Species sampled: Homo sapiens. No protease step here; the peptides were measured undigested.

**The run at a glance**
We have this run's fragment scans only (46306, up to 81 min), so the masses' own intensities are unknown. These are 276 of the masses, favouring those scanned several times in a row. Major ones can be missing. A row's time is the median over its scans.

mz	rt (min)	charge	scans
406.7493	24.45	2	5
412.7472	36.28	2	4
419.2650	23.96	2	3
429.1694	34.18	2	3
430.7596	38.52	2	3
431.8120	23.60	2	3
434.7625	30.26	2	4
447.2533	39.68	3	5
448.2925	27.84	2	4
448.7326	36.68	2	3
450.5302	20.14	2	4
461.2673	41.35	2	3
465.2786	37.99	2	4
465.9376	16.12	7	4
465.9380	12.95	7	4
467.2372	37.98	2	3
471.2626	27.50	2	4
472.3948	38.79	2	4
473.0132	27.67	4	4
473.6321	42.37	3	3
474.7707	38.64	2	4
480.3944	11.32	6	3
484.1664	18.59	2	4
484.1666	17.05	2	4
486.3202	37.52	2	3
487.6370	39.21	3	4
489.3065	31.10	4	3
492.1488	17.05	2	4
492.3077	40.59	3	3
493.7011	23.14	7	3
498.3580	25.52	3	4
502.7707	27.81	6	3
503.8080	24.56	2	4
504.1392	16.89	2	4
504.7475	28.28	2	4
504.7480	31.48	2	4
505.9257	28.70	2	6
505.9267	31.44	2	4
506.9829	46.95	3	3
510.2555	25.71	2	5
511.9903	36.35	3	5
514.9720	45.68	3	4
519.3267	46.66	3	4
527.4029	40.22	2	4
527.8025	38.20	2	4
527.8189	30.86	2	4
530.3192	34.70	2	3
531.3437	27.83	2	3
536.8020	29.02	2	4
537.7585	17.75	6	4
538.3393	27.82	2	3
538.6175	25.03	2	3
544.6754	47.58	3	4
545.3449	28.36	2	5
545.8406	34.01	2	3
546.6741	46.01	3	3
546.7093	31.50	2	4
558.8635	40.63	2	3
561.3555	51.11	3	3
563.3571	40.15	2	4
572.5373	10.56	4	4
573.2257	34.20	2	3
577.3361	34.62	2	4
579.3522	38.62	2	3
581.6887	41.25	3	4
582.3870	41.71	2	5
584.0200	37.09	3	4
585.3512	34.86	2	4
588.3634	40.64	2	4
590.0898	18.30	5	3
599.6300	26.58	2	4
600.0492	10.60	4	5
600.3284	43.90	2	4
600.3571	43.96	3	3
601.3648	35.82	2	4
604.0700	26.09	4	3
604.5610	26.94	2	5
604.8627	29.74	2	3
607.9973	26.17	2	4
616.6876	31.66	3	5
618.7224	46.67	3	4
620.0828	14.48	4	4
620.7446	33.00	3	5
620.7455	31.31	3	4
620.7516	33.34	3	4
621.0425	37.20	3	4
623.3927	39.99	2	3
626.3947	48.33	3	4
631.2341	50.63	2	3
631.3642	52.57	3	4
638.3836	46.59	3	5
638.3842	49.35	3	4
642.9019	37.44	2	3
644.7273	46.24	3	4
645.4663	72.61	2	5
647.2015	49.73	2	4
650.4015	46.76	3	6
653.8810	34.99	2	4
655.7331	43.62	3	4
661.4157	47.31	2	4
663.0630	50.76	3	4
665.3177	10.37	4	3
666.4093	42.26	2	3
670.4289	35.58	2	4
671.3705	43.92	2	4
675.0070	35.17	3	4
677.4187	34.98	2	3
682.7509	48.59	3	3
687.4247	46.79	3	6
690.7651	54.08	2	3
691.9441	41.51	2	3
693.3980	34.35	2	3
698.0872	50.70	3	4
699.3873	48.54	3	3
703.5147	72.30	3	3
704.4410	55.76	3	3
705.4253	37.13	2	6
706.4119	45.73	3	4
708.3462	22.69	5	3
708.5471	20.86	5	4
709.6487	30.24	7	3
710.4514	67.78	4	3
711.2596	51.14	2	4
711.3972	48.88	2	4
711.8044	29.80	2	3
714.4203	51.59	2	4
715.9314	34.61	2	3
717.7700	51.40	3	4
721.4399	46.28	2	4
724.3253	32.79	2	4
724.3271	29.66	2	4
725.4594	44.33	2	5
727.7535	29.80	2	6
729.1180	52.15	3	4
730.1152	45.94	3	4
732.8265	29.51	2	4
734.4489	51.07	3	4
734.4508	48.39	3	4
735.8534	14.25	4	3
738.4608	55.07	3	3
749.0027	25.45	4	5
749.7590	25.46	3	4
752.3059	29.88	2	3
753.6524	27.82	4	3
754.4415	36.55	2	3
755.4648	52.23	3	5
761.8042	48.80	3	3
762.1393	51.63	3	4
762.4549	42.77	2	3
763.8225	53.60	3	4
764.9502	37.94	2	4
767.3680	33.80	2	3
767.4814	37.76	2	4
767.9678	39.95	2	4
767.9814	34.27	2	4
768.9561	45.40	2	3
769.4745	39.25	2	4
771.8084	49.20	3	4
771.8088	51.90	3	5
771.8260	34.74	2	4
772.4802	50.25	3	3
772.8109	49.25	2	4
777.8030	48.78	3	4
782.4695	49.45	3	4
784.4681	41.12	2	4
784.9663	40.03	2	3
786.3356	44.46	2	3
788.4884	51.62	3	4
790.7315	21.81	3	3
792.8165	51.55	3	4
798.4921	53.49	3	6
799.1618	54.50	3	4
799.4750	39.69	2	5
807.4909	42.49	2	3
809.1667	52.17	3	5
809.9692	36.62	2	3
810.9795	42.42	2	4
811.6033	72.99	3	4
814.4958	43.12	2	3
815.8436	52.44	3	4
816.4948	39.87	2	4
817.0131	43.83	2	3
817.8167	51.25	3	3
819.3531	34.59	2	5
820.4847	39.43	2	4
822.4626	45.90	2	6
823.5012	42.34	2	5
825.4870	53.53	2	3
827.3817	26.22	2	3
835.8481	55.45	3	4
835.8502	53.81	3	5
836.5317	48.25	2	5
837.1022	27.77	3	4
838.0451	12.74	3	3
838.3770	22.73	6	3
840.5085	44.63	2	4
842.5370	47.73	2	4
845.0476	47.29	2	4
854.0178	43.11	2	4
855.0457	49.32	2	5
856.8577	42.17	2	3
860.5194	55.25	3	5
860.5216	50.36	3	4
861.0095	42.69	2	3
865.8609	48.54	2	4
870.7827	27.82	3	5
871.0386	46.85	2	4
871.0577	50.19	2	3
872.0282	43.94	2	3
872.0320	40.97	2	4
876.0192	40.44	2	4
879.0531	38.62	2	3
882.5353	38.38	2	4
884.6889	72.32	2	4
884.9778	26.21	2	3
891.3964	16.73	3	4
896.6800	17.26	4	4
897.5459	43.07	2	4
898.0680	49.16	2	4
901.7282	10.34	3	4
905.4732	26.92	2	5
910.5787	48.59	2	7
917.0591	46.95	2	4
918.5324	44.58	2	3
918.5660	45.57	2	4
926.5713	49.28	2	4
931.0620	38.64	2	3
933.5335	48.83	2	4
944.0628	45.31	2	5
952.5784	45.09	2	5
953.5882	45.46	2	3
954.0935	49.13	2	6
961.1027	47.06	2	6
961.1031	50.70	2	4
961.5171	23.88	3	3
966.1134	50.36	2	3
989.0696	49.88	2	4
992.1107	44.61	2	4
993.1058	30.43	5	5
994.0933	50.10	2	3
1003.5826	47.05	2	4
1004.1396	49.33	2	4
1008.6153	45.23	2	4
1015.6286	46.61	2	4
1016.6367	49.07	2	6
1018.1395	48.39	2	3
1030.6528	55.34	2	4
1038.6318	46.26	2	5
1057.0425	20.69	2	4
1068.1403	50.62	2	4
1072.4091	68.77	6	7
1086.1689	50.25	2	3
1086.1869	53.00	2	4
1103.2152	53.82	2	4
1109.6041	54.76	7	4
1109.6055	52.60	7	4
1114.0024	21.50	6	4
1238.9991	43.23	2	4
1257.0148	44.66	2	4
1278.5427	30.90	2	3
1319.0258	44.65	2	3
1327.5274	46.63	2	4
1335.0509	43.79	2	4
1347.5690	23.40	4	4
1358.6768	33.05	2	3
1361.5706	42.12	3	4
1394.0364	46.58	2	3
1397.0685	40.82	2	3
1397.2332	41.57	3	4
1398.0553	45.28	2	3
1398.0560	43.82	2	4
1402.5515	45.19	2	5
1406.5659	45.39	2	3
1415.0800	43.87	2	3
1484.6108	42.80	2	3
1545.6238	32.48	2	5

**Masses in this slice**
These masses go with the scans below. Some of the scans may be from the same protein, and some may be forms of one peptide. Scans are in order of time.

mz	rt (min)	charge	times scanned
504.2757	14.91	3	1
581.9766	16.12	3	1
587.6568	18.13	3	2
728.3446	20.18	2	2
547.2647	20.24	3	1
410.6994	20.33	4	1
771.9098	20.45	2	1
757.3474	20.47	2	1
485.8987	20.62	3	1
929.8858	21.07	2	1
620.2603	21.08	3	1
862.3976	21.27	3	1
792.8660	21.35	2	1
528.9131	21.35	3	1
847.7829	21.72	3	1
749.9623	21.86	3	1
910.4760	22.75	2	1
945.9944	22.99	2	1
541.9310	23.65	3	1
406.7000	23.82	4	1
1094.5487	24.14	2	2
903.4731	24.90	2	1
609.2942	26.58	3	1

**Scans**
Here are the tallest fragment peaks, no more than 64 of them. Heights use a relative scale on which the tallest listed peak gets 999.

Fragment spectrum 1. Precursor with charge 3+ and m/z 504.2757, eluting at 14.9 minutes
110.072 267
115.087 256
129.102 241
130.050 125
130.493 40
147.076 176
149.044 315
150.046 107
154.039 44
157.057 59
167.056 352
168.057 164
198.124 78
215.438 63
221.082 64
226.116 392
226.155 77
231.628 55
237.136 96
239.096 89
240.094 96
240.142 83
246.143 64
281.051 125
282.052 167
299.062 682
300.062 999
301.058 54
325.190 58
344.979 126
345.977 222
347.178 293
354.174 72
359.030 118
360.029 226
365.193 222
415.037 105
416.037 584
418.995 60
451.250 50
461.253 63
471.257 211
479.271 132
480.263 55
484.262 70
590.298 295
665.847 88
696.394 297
Potential peptides:
  HVQPQPQPKPQVQ - secure, 99%
From: Zyxin (ZYX, Q15942)
Ions assigned:
- y1, 147.076
- y2, 246.143
- y4, 471.257
- y6, 696.394
- y8 2+, 461.253
- b2, 237.136
- b3, 365.193
- b4 2+, 231.628
- b5, 590.298
- y1-NH3, 130.050
- b3-H2O, 347.178
- int(VQP), 325.190
- int(QPQ), 354.174
- H immonium, 110.072

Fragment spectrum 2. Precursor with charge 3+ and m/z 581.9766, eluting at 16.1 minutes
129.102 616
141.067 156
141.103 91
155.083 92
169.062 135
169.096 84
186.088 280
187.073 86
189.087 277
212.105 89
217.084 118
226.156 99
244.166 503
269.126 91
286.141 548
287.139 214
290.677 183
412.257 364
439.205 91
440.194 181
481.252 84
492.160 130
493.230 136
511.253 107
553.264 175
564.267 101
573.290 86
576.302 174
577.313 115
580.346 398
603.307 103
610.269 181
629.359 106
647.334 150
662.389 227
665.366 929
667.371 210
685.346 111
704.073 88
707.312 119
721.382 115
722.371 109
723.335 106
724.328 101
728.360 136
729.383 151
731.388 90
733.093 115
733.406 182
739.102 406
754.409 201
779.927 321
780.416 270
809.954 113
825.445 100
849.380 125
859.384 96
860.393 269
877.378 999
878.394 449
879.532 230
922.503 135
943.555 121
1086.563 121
Potential peptides:
  ANTQPRGPPASSPAPAPK - secure, 99%
From: Zyxin (ZYX, Q15942)
Ions assigned:
- y2, 244.166
- y4, 412.257
- y6, 580.346
- y6 2+, 290.677
- y7, 667.371
- y8, 754.409
- y9, 825.445
- y10, 922.503
- y14 2+, 665.366
- y16 2+, 779.927
- b2, 186.088
- b3, 287.139
- y1-H2O, 129.102
- y2-H2O, 226.156
- b2-NH3, 169.062
- b3-H2O, 269.126
- precursor-NH3 3+, 576.302
- int(PASSPA), 511.253
- y16 2+ isotope, 780.416

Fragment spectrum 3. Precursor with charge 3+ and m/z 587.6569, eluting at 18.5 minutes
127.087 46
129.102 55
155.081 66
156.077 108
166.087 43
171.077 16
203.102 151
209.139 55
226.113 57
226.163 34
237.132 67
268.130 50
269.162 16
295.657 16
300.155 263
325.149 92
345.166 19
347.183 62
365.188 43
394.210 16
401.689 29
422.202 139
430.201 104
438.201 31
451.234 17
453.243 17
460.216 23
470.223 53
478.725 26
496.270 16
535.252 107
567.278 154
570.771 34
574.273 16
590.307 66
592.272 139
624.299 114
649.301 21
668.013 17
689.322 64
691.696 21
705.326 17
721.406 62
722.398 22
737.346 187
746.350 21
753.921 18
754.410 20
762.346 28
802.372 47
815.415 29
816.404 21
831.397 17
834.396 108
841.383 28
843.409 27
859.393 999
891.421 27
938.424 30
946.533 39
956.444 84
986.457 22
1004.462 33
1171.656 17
Compared with scan 1, this peptide measures about 250.14 Da heavier. Shared peaks include that scan's b2, b3 and b5. Moved by the same mass: that scan's y4 to 721.406 (y6 here), y6 to 946.533 (y8 here).
Potential peptides:
  HVQPQPQPKPQVQLH - probable, 90%
From: Zyxin (ZYX, Q15942)
Ions assigned:
- y1, 156.077
- y2, 269.162
- y4, 496.270
- y6, 721.406
- y8, 946.533
- y10, 1171.656
- b2, 237.132
- b3, 365.188
- b5, 590.307
- b5 2+, 295.657
- b7, 815.415
- y13-NH3 2+, 754.410
- b3-H2O, 347.183
- a2, 209.139
- y6 isotope, 722.398
- b7 isotope, 816.404

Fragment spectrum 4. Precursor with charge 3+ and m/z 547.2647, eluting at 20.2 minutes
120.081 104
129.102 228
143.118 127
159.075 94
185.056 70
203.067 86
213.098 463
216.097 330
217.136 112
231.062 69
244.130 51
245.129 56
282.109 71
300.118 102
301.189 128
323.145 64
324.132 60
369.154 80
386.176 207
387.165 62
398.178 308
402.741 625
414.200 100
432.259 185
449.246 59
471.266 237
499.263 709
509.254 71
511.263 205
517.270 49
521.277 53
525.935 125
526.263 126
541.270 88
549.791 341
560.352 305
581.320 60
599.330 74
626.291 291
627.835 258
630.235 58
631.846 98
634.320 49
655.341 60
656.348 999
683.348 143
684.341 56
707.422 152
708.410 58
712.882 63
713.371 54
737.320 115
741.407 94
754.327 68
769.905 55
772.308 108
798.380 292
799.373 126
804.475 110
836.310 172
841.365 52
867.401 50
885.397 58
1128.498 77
Potential peptides:
  DDM(ox)TKNDPFKARVS - secure, 99%
From: Zyxin (ZYX, Q15942)
Ions assigned:
- y4, 432.259
- y5, 560.352
- y6, 707.422
- y7, 804.475
- y7 2+, 402.741
- y9 2+, 517.270
- y10 2+, 581.320
- y11 2+, 631.846
- b2, 231.062
- b7, 836.310
- b7-CH4SO, 772.308
- a2, 203.067
- precursor-CH4SO 3+, 525.935
- F immonium, 120.081
- precursor-CH4SO 3+ isotope, 526.263
Probably co-isolated: DRNLPSDSQDLGQHG/3 at m/z 546.92, with y2 213.098, b3 386.176, y4 398.178, b4 499.263, y5 511.263, y6 626.291, b6 683.348, b7 798.380, b8 885.397, b10 1128.498

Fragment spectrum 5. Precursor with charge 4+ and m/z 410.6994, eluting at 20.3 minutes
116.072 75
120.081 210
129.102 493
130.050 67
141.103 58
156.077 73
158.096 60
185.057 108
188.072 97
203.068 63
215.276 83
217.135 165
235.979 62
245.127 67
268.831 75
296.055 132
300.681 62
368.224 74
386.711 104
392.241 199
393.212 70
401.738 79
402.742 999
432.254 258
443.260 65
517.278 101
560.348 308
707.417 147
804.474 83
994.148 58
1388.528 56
The same neutral mass as scan 4, at another charge and at about the same time. The peaks in common include that scan's y4, y5, y6, y7, y7 2+ and y9 2+.
Potential peptides:
  DDM(ox)TKNDPFKARVS - probable, 90%
From: Zyxin (ZYX, Q15942)
Ions assigned:
- y4, 432.254
- y5, 560.348
- y6, 707.417
- y7, 804.474
- y7 2+, 402.742
- y7 3+, 268.831
- y9 2+, 517.278
- a2, 203.068
- int(PF-CO), 217.135
- int(PF), 245.127
- F immonium, 120.081

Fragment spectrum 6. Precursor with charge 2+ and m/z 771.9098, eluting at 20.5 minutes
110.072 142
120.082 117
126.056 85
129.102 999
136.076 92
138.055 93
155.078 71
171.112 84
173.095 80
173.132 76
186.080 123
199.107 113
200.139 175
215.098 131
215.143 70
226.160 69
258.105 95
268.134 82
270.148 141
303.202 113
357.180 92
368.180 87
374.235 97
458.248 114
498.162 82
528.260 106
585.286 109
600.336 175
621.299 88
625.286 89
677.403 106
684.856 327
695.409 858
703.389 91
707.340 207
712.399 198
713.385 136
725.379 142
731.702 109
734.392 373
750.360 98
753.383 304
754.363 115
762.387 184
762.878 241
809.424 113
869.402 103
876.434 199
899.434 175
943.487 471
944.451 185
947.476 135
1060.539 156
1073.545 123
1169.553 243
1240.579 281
Potential peptides:
  TPASLTTRDPEAKVG - secure, 99%
From: FYN-binding protein 1 (FYB1, O15117)
Ions assigned:
- y3, 303.202
- y4, 374.235
- y6, 600.336
- y10, 1073.545
- b2, 199.107
- b3, 270.148
- b4, 357.180
- b9, 943.487
- b11, 1169.553
- b11 2+, 585.286
- b12, 1240.579
- b13 2+, 684.856
- b14 2+, 734.392
- y10-H2O 2+, 528.260
- y14-H2O 2+, 712.399
- b14-H2O 2+, 725.379
- a2, 171.112
- precursor-H2O 2+, 762.878

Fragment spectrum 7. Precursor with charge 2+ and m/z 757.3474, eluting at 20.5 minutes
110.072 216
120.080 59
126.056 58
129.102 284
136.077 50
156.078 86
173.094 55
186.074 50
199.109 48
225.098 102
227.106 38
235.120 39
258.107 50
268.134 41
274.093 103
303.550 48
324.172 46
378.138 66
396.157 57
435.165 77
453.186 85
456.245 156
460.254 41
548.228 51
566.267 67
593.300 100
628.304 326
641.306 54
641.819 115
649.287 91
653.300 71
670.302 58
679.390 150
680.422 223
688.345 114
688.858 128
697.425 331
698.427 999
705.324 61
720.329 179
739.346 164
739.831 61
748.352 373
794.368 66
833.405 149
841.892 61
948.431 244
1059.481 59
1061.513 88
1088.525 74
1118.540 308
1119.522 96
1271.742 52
Potential peptides:
  EEHGIDLAGSDRGAS - secure, 99%
From: Tubulin beta-1 chain (TUBB1, Q9H4B7)
Ions assigned:
- y7, 649.287
- y8, 720.329
- y9, 833.405
- y10, 948.431
- y11, 1061.513
- y12, 1118.540
- y13 2+, 628.304
- b3, 396.157
- b4, 453.186
- b5, 566.267
- b7, 794.368
- b3-H2O, 378.138
- b4-H2O, 435.165
- b5-H2O, 548.228
- precursor-H2O 2+, 748.352
- H immonium, 110.072

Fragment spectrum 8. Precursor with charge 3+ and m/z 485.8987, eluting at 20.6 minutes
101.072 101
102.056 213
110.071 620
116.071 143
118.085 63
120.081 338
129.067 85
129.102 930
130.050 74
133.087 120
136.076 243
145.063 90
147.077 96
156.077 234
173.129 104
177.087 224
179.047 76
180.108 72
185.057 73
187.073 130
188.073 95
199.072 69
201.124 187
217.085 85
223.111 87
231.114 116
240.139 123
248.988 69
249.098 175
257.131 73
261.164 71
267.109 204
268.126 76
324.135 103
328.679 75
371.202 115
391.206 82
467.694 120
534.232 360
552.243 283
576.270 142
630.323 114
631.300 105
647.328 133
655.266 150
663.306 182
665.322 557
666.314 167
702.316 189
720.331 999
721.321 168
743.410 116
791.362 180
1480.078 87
Potential peptides:
  EHGIDLAGSDRGASA - secure, 99%
From: Tubulin beta-1 chain (TUBB1, Q9H4B7)
Ions assigned:
- y2, 177.087
- y6, 576.270
- y7, 663.306
- y8, 720.331
- y9, 791.362
- b2, 267.109
- b3, 324.135
- b5, 552.243
- b6, 665.322
- y8-H2O, 702.316
- b2-H2O, 249.098
- b5-H2O, 534.232
- b6-H2O, 647.328
- b13-H2O 2+, 631.300
- a1, 102.056
- int(AG-CO), 101.072
- int(AG), 129.067
- int(GS), 145.063
- H immonium, 110.071
- b6 isotope, 666.314

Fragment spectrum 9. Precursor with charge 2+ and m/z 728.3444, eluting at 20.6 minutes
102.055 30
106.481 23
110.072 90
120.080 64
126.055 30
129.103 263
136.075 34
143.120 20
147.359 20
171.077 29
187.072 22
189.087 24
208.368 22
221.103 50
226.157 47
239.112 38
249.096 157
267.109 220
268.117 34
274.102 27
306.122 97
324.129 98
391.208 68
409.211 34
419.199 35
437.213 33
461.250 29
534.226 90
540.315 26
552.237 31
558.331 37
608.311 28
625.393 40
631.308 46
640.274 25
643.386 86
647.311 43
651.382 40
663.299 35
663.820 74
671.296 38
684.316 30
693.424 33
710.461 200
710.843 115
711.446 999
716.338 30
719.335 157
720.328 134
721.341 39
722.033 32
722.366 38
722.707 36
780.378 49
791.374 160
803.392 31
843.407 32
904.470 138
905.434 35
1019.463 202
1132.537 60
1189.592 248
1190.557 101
Same neutral mass as scan 8, in a different charge state and at about the same time. Shared peaks include scan 8's b2, b3, b5, y7, y8 and y9.
Potential peptides:
  EHGIDLAGSDRGASA - secure, 99%
From: Tubulin beta-1 chain (TUBB1, Q9H4B7)
Ions assigned:
- y5, 461.250
- y7, 663.299
- y8, 720.328
- y9, 791.374
- y10, 904.470
- y11, 1019.463
- y12, 1132.537
- y13, 1189.592
- y14 2+, 663.820
- b2, 267.109
- b3, 324.129
- b4, 437.213
- b5, 552.237
- b2-H2O, 249.096
- b3-H2O, 306.122
- b4-H2O, 419.199
- b5-H2O, 534.226
- b6-H2O, 647.311
- b12-H2O, 1190.557
- b13-H2O 2+, 631.308
- a1, 102.055
- a2, 239.112
- a4, 409.211
- precursor-H2O 2+, 719.335
- H immonium, 110.072
- b2 isotope, 268.117
- y8 isotope, 721.341

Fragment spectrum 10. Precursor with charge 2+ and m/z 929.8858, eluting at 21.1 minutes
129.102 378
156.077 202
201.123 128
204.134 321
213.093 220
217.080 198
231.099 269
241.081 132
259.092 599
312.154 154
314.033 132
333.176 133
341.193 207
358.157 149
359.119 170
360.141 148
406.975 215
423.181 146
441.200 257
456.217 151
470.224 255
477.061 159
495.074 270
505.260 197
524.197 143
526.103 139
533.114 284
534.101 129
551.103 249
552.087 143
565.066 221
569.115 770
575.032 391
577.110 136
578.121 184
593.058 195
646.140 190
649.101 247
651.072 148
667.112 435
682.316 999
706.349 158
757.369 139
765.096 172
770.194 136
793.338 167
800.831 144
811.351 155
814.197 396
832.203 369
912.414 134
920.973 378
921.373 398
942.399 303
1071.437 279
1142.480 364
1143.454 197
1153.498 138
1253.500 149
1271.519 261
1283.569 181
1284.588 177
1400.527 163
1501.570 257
Potential peptides:
  EEVTEEAEMEPEDKGH - secure, 99%
From: Tubulin beta-1 chain (TUBB1, Q9H4B7)
Ions assigned:
- y1, 156.077
- y2, 213.093
- y3, 341.193
- y4, 456.217
- y6, 682.316
- y7, 811.351
- y8, 942.399
- y9, 1071.437
- y10, 1142.480
- y11, 1271.519
- y12, 1400.527
- y13, 1501.570
- y14 2+, 800.831
- b2, 259.092
- b3, 358.157
- y7-H2O, 793.338
- y11-H2O, 1253.500
- b2-H2O, 241.081
- b4-H2O, 441.200
- a2, 231.099
- precursor-NH3 2+, 921.373
- int(TEE), 360.141
- int(PEDK), 470.224

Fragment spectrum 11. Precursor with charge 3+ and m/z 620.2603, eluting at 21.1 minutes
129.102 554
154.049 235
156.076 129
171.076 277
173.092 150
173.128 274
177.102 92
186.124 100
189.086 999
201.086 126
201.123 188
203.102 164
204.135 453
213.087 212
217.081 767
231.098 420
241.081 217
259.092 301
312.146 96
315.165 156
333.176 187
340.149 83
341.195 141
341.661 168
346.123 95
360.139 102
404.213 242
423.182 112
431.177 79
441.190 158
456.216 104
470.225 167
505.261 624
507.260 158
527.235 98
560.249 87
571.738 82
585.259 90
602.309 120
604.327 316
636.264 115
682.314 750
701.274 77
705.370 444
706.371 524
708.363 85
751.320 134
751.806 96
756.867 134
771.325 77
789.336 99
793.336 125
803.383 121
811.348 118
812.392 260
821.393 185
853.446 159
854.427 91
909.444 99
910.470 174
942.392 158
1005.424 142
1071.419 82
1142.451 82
The same neutral mass as scan 10, at another charge and at about the same time. Shared peaks include that scan's b2, y1, y3, y4, y6, y7, y8 and y9.
Potential peptides:
  EEVTEEAEMEPEDKGH - secure, 99%
From: Tubulin beta-1 chain (TUBB1, Q9H4B7)
Ions assigned:
- y1, 156.076
- y3, 341.195
- y4, 456.216
- y5, 585.259
- y6, 682.314
- y6 2+, 341.661
- y7, 811.348
- y8, 942.392
- y9, 1071.419
- y10, 1142.451
- y10 2+, 571.738
- y11 2+, 636.264
- y13 2+, 751.320
- b2, 259.092
- y7-H2O, 793.336
- b2-H2O, 241.081
- b3-H2O, 340.149
- b4-H2O, 441.190
- a2, 231.098
- int(TEE), 360.139
- int(TEEA), 431.177
- int(PEDK), 470.225
- int(PEDKG), 527.235
Probably co-isolated: SEETKENEGFTVTAEGK/3 at m/z 619.29, with y2 204.135, b2 217.081, y3 333.176, b3 346.123, y4 404.213, y5 505.261, y6 604.327, y7 705.370

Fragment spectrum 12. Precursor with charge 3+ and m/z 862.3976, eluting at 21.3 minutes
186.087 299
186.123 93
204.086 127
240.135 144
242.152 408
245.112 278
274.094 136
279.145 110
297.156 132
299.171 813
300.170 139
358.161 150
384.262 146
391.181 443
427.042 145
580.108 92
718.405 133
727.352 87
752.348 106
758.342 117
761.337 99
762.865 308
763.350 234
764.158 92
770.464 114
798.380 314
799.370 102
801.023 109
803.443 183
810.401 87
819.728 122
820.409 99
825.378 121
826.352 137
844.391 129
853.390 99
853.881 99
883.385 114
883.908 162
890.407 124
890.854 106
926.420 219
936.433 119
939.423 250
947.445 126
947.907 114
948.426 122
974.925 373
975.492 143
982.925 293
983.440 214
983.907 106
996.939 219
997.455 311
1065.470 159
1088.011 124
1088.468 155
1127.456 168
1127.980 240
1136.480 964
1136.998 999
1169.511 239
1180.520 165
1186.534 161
Potential peptides:
  GQKPPLSTENSHEDESPMKNVSSS - probable, 90%
From: FYN-binding protein 1 (FYB1, O15117)
Ions assigned:
- y7, 752.348
- y9, 936.433
- y10, 1065.470
- y11, 1180.520
- y17 2+, 939.423
- y20 2+, 1088.011
- y21 2+, 1136.480
- b2, 186.087
- b15 2+, 825.378
- b18 2+, 982.925
- y14-H2O 2+, 758.342
- y21-H2O 2+, 1127.456
- y21-NH3 2+, 1127.980
- b3-NH3, 297.156
- b18 2+ isotope, 983.440
- y21 2+ isotope, 1136.998

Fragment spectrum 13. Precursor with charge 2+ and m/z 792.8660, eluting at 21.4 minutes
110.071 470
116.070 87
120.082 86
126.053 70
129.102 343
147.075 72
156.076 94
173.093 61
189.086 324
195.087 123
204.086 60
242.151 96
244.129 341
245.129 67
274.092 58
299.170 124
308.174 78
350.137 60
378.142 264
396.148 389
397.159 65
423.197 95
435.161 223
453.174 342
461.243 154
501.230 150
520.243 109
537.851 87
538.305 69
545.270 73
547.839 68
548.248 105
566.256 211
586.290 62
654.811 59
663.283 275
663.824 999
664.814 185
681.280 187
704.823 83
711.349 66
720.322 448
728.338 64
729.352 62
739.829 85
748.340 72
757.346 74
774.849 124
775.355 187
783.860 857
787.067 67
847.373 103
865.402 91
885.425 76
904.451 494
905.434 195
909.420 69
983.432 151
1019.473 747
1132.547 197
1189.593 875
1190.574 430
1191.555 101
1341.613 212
Against scan 7, this peptide measures about 71.04 Da heavier. The peaks in common include scan 7's b3 and b5. Shifted by that mass: that scan's b7 to 865.402 (b8 here), y7 to 720.322 (y8 here), y9 to 904.451 (y10 here), y10 to 1019.473 (y11 here), y11 to 1132.547 (y12 here).
Potential peptides:
  EEHGIDLAGSDRGASA - secure, 99%
From: Tubulin beta-1 chain (TUBB1, Q9H4B7)
Ions assigned:
- y5, 461.243
- y8, 720.322
- y10, 904.451
- y11, 1019.473
- y12, 1132.547
- y13, 1189.593
- y14 2+, 663.824
- y15 2+, 728.338
- b3, 396.148
- b4, 453.174
- b5, 566.256
- b6, 681.280
- b8, 865.402
- b14 2+, 704.823
- b15 2+, 748.340
- y11-H2O 2+, 501.230
- y13-H2O 2+, 586.290
- y14-H2O 2+, 654.811
- b3-H2O, 378.142
- b4-H2O, 435.161
- b5-H2O, 548.248
- b8-H2O, 847.373
- b15-NH3 2+, 739.829
- precursor-H2O 2+, 783.860
- int(HG), 195.087
- int(LAG), 242.151
- int(HGI), 308.174
- int(HGID), 423.197
- H immonium, 110.071
- b3 isotope, 397.159

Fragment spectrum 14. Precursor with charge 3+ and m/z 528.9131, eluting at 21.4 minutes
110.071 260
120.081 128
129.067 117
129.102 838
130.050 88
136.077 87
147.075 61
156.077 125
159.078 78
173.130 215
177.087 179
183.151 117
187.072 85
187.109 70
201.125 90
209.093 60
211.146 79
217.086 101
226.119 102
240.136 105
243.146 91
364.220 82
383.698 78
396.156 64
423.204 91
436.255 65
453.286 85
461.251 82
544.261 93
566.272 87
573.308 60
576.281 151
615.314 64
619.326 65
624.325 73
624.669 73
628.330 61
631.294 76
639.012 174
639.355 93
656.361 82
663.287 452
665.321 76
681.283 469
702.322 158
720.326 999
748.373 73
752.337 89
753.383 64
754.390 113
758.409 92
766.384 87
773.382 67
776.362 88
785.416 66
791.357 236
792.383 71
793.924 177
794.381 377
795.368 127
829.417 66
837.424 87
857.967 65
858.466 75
Same neutral mass as scan 13, at another charge and at about the same time. Recurring here: scan 13's b3, b6, y5 and y8.
Potential peptides:
  EEHGIDLAGSDRGASA - secure, 99%
From: Tubulin beta-1 chain (TUBB1, Q9H4B7)
Ions assigned:
- y2, 177.087
- y5, 461.251
- y6, 576.281
- y7, 663.287
- y8, 720.326
- y9, 791.357
- b3, 396.156
- b5, 566.272
- b6, 681.283
- b7, 794.381
- y2-H2O, 159.078
- y8-H2O, 702.322
- y9-H2O, 773.382
- b7-H2O, 776.362
- a7, 766.384
- int(AG), 129.067
- int(HGID), 423.204
- H immonium, 110.071

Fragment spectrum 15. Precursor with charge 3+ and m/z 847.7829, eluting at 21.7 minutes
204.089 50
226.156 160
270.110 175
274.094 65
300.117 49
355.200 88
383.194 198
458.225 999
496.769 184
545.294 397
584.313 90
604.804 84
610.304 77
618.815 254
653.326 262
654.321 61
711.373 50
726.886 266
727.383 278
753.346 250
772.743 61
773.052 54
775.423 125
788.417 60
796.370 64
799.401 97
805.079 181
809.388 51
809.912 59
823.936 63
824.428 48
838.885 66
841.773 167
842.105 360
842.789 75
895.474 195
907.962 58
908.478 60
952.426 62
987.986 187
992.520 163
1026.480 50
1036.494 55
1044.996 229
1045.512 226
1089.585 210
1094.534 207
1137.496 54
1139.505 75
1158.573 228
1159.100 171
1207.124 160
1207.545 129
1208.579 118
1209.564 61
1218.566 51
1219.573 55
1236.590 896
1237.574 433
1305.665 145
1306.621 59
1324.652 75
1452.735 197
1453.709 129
Potential peptides:
  KPKVNPFRPGDSEPPPAPGAQRAQ - probable, 90%
From: Zyxin (ZYX, Q15942)
Ions assigned:
- y7, 727.383
- y9, 895.474
- y10, 992.520
- y10 2+, 496.769
- y11, 1089.585
- y11 2+, 545.294
- y13, 1305.665
- y13 2+, 653.326
- y19 2+, 987.986
- y20 2+, 1044.996
- y21 2+, 1094.534
- y22 2+, 1158.573
- y22 3+, 772.743
- y23 2+, 1207.124
- y23 3+, 805.079
- b2, 226.156
- b13, 1452.735
- b13 2+, 726.886
- b14 2+, 775.423
- b15 2+, 823.936
- b17 2+, 907.962
- y20-NH3 2+, 1036.494
- precursor-H2O 3+, 841.773
- precursor-NH3 3+, 842.105
- int(PGD), 270.110
- b15 2+ isotope, 824.428
- b17 2+ isotope, 908.478
- y20 2+ isotope, 1045.512

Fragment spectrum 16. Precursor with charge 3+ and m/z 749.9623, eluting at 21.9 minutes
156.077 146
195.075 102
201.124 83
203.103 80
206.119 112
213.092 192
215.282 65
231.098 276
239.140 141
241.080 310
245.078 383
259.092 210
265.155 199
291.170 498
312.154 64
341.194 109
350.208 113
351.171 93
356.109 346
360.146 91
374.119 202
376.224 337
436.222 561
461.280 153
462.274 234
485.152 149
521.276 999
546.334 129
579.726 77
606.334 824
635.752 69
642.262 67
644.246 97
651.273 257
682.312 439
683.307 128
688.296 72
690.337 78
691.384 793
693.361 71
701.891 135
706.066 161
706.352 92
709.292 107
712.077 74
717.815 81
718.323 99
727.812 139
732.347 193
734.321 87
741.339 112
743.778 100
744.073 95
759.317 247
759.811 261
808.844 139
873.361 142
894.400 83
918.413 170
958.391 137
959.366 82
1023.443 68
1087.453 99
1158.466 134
Relative to scan 11, this peptide measures about 389.11 Da heavier. Shared peaks include scan 11's b2, y1, y3 and y6.
Potential peptides:
  EEDEEVTEEAEM(ox)EPEDKGH - secure, 99%
From: Tubulin beta-1 chain (TUBB1, Q9H4B7)
Ions assigned:
- y1, 156.077
- y2, 213.092
- y3, 341.194
- y6, 682.312
- y8, 958.391
- y9, 1087.453
- y10, 1158.466
- y10 2+, 579.726
- y11 2+, 644.246
- y13 2+, 759.317
- y14 2+, 808.844
- y15 2+, 873.361
- b2, 259.092
- b3, 374.119
- y8-CH4SO, 894.400
- y9-CH4SO, 1023.443
- y11-NH3 2+, 635.752
- b2-H2O, 241.080
- b3-H2O, 356.109
- b4-H2O, 485.152
- a2, 231.098
- int(TEE), 360.146
- y6 isotope, 683.307
- y13 2+ isotope, 759.811

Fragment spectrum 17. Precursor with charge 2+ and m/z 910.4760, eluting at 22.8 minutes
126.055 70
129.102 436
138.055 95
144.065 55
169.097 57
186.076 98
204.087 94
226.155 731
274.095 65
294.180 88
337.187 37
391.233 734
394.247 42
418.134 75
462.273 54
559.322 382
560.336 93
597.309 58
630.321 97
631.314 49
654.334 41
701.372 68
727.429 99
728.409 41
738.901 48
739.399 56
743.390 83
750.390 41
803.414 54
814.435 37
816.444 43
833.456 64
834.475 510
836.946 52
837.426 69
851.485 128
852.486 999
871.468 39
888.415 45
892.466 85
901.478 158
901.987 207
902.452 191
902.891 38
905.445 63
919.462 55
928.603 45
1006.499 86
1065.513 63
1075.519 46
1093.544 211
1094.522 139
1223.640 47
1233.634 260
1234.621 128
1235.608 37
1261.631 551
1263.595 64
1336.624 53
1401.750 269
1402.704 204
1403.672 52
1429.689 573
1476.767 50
Potential peptides:
  NTQPRGPPASSPAPAPKF - secure, 99%
From: Zyxin (ZYX, Q15942)
Ions assigned:
- y2, 294.180
- y3, 391.233
- y4, 462.273
- y5, 559.322
- y7, 727.429
- y8, 814.435
- y9, 901.478
- y13, 1223.640
- y15, 1476.767
- y15 2+, 738.901
- b5, 597.309
- b6, 654.334
- b9, 919.462
- b10, 1006.499
- b11, 1093.544
- b13, 1261.631
- b13 2+, 631.314
- b15, 1429.689
- b9-NH3, 902.452
- b11-H2O, 1075.519
- a13, 1233.634
- precursor-NH3 2+, 901.987
- int(PAPA), 337.187
- int(PAPK), 394.247
- y15 2+ isotope, 739.399
- a13 isotope, 1234.621
- a13 2nd isotope, 1235.608

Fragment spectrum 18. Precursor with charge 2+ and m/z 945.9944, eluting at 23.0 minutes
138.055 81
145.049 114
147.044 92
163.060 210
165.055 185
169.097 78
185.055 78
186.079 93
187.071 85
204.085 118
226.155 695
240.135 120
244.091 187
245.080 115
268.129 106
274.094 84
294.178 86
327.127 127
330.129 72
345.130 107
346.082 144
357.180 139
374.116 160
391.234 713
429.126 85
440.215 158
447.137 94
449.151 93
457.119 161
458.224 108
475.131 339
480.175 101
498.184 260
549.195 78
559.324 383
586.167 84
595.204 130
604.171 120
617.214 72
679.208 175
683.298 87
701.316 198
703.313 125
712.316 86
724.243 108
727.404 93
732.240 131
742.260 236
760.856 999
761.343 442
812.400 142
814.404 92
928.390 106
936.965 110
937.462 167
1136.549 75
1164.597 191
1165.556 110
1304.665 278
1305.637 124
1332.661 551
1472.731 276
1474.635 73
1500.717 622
Compared with scan 17, this peptide measures about 71.04 Da heavier. The peaks in common include that scan's y2, y3 and y5. Moved by the same mass: scan 17's b11 to 1164.597 (b12 here), b13 to 1332.661 (b14 here), b15 to 1500.717 (b16 here).
Potential peptides:
  ANTQPRGPPASSPAPAPKF - uncertain, 60%
From: Zyxin (ZYX, Q15942), if the peptide is right
Ions assigned:
- y2, 294.178
- y3, 391.234
- y5, 559.324
- y7, 727.404
- b12, 1164.597
- b14, 1332.661
- b16, 1500.717
- a14, 1304.665
- precursor-H2O 2+, 936.965
- precursor-NH3 2+, 937.462
- int(APA), 240.135
- int(PPASS), 440.215

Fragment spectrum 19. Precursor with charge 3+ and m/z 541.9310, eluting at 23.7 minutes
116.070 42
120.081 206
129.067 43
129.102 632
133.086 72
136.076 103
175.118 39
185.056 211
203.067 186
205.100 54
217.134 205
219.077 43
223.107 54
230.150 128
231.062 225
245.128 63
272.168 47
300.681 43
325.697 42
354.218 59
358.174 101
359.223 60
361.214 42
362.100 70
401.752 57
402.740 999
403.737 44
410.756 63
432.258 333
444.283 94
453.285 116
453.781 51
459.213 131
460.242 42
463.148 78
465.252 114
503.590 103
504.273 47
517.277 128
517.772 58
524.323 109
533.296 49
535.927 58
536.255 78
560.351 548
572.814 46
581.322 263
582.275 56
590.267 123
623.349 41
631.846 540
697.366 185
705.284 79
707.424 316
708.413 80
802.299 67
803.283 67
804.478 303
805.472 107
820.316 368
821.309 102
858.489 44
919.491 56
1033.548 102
Against scan 5, the neutral mass is about 16.00 Da lighter. Recurring here: that scan's y4, y5, y6, y7, y7 2+ and y9 2+.
Potential peptides:
  DDMTKNDPFKARVS - secure, 99%
From: Zyxin (ZYX, Q15942)
Ions assigned:
- y3, 361.214
- y4, 432.258
- y5, 560.351
- y6, 707.424
- y6 2+, 354.218
- y7, 804.478
- y7 2+, 402.740
- y8, 919.491
- y9, 1033.548
- y9 2+, 517.277
- y10 2+, 581.322
- y11 2+, 631.846
- y12 2+, 697.366
- y12 3+, 465.252
- y13 3+, 503.590
- b2, 231.062
- b3, 362.100
- b4, 463.148
- b6, 705.284
- b7, 820.316
- y5-NH3 2+, 272.168
- y10-NH3 2+, 572.814
- b7-H2O, 802.299
- b7-NH3, 803.283
- a2, 203.067
- precursor-H2O 3+, 535.927
- precursor-NH3 3+, 536.255
- int(PF-CO), 217.134
- int(TK), 230.150
- int(PF), 245.128
- int(KND), 358.174
- int(TKND), 459.213
- F immonium, 120.081
- y9 2+ isotope, 517.772
- y7 isotope, 805.472
- b7 isotope, 821.309

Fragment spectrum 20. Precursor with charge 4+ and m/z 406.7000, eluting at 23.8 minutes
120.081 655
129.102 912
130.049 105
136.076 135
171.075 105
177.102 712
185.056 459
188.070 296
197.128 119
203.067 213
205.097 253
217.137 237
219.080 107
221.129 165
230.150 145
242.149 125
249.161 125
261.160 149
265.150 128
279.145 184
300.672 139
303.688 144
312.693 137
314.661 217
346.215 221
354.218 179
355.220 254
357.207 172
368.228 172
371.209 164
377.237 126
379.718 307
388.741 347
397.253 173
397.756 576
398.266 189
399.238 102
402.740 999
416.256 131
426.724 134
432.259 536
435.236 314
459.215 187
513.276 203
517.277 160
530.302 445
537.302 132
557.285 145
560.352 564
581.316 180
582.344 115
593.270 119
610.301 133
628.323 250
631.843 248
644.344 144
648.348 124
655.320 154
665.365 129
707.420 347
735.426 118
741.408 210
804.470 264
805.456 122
Same neutral mass as scan 19, in a different charge state and at about the same time. Shared peaks include that scan's y5, y6, y6 2+, y7, y7 2+, y9 2+, y10 2+ and y11 2+.
Potential peptides:
  DDMTKNDPFKARVS - secure, 99%
From: Zyxin (ZYX, Q15942)
Ions assigned:
- y4, 432.259
- y5, 560.352
- y6, 707.420
- y6 2+, 354.218
- y7, 804.470
- y7 2+, 402.740
- y9 2+, 517.277
- y10 2+, 581.316
- y11 2+, 631.843
- a2, 203.067
- int(TKND), 459.215
- F immonium, 120.081

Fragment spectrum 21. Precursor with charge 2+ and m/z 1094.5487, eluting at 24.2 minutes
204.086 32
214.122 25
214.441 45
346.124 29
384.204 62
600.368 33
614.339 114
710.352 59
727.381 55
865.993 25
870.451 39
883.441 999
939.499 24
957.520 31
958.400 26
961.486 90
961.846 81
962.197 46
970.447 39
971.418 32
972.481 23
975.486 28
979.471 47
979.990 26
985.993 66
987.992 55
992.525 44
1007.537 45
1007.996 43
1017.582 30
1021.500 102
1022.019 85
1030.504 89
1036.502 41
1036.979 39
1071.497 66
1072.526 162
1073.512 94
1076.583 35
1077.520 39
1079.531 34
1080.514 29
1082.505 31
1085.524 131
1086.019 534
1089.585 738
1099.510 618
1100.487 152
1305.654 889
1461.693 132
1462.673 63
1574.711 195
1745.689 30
Compared with scan 15, this peptide measures about 353.24 Da lighter. The peaks in common include scan 15's y7, y10, y11, y13 and y19 2+. Moved by the same mass: that scan's b13 to 1099.510 (b10 here).
Potential peptides:
  VNPFRPGDSEPPPAPGAQRAQ - secure, 99%
From: Zyxin (ZYX, Q15942)
Ions assigned:
- y7, 727.381
- y10, 992.525
- y11, 1089.585
- y13, 1305.654
- y16, 1574.711
- y19 2+, 987.992
- b2, 214.122
- b5, 614.339
- b8, 883.441
- b9, 970.447
- b10, 1099.510
- b14, 1461.693
- b19 2+, 985.993
- b20 2+, 1021.500
- y7-NH3, 710.352
- y10-NH3, 975.486
- y11-NH3, 1072.526
- y19-NH3 2+, 979.471
- y20-NH3 2+, 1036.502
- b10-NH3, 1082.505
- precursor-H2O 2+, 1085.524
- precursor-NH3 2+, 1086.019
- y11-NH3 isotope, 1073.512
- b14 isotope, 1462.673

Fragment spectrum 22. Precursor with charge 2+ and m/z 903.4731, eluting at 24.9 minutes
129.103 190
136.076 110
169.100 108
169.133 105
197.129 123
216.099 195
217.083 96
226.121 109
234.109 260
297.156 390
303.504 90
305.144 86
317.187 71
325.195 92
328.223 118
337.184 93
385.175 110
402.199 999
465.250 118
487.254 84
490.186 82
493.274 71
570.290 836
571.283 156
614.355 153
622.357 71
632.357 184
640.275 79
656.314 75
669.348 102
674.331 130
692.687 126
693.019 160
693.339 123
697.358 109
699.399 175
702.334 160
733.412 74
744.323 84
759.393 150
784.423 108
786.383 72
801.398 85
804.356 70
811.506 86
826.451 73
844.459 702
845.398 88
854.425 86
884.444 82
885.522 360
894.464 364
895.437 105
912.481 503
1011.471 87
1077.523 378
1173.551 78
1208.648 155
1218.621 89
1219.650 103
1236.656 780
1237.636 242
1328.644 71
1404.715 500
Potential peptides:
  KSPSSSQPLPQVPAPAQS - probable, 90%
From: Zyxin (ZYX, Q15942)
Ions assigned:
- y2, 234.109
- y3, 305.144
- y4, 402.199
- y6, 570.290
- y7, 669.348
- y9, 894.464
- b5, 487.254
- b7, 702.334
- b9, 912.481
- b12, 1236.656
- b14, 1404.715
- y2-H2O, 216.099
- y2-NH3, 217.083
- y4-NH3, 385.175
- b9-NH3, 895.437
- b12-H2O, 1218.621
- b12-NH3, 1219.650
- a12, 1208.648
- int(PA), 169.100
- int(VP-CO), 169.133
- int(VP), 197.129
- int(QP), 226.121
- int(PAQ), 297.156
- int(PAPA), 337.184
- int(PAPAQ), 465.250
- int(PQVPA), 493.274
- y6 isotope, 571.283

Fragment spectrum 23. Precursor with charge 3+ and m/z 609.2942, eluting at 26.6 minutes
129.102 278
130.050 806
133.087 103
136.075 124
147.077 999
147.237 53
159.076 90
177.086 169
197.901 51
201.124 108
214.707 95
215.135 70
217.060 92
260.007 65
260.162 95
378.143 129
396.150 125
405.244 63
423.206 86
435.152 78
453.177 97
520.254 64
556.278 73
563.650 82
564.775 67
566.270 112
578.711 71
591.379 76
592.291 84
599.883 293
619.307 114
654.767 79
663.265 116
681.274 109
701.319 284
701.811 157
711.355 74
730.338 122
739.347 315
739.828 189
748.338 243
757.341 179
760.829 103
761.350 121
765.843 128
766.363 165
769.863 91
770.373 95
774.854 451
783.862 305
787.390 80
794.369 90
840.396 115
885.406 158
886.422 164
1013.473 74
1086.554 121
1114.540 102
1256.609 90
Against scan 14, this peptide measures about 241.14 Da heavier. Shared peaks include that scan's b3, b5, b6 and b7.
Potential peptides:
  EEHGIDLAGSDRGASALQ - probable, 90%
From: Tubulin beta-1 chain (TUBB1, Q9H4B7)
Ions assigned:
- y1, 147.077
- y2, 260.162
- b3, 396.150
- b4, 453.177
- b5, 566.270
- b6, 681.274
- b7, 794.369
- b15 2+, 748.338
- b16 2+, 783.862
- b17 2+, 840.396
- y1-NH3, 130.050
- y9-H2O, 886.422
- y12-NH3 2+, 564.775
- b3-H2O, 378.143
- b4-H2O, 435.152
- b6-H2O, 663.265
- b15-H2O 2+, 739.347
- b15-NH3 2+, 739.828
- b16-H2O 2+, 774.854
- a7, 766.363
- int(AS), 159.076
- int(HGID), 423.206

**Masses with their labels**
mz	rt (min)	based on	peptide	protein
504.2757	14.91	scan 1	HVQPQPQPKPQVQ	ZYX
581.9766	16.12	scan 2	ANTQPRGPPASSPAPAPK	ZYX
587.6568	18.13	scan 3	HVQPQPQPKPQVQLH	ZYX
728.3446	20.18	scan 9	EHGIDLAGSDRGASA	TUBB1
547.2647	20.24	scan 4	DDM(ox)TKNDPFKARVS	ZYX
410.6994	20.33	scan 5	DDM(ox)TKNDPFKARVS	ZYX
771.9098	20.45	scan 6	TPASLTTRDPEAKVG	FYB1
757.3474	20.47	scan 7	EEHGIDLAGSDRGAS	TUBB1
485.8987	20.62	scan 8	EHGIDLAGSDRGASA	TUBB1
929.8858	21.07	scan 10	EEVTEEAEMEPEDKGH	TUBB1
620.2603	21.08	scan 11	EEVTEEAEMEPEDKGH	TUBB1
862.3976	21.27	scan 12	GQKPPLSTENSHEDESPMKNVSSS	FYB1
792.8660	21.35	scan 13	EEHGIDLAGSDRGASA	TUBB1
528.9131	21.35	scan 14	EEHGIDLAGSDRGASA	TUBB1
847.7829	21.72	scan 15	KPKVNPFRPGDSEPPPAPGAQRAQ	ZYX
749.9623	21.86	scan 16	EEDEEVTEEAEM(ox)EPEDKGH	TUBB1
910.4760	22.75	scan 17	NTQPRGPPASSPAPAPKF	ZYX
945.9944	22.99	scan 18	ANTQPRGPPASSPAPAPKF (uncertain)	ZYX, if the peptide is right
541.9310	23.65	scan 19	DDMTKNDPFKARVS	ZYX
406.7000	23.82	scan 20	DDMTKNDPFKARVS	ZYX
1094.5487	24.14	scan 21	VNPFRPGDSEPPPAPGAQRAQ	ZYX
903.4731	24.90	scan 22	KSPSSSQPLPQVPAPAQS	ZYX
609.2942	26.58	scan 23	EEHGIDLAGSDRGASALQ	TUBB1

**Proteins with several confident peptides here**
- Scans 1, 2, 3, 4, 5, 15, 17, 19, 20, 21 and 22: 8 peptides of Zyxin (ZYX, Q15942). These scans cover residues 33-56, 156-169, 201-218, 223-237 and 248-266 of its 572 residues. Scan 18 may belong here too.
- Scans 6 and 12: 2 peptides of FYN-binding protein 1 (FYB1, O15117). These scans cover residues 94-108 and 199-222 of its 783 residues.
- Scans 7, 8, 9, 10, 11, 13, 14, 16 and 23: 6 peptides of Tubulin beta-1 chain (TUBB1, Q9H4B7). These scans cover residues 26-43 and 433-451 of its 451 residues.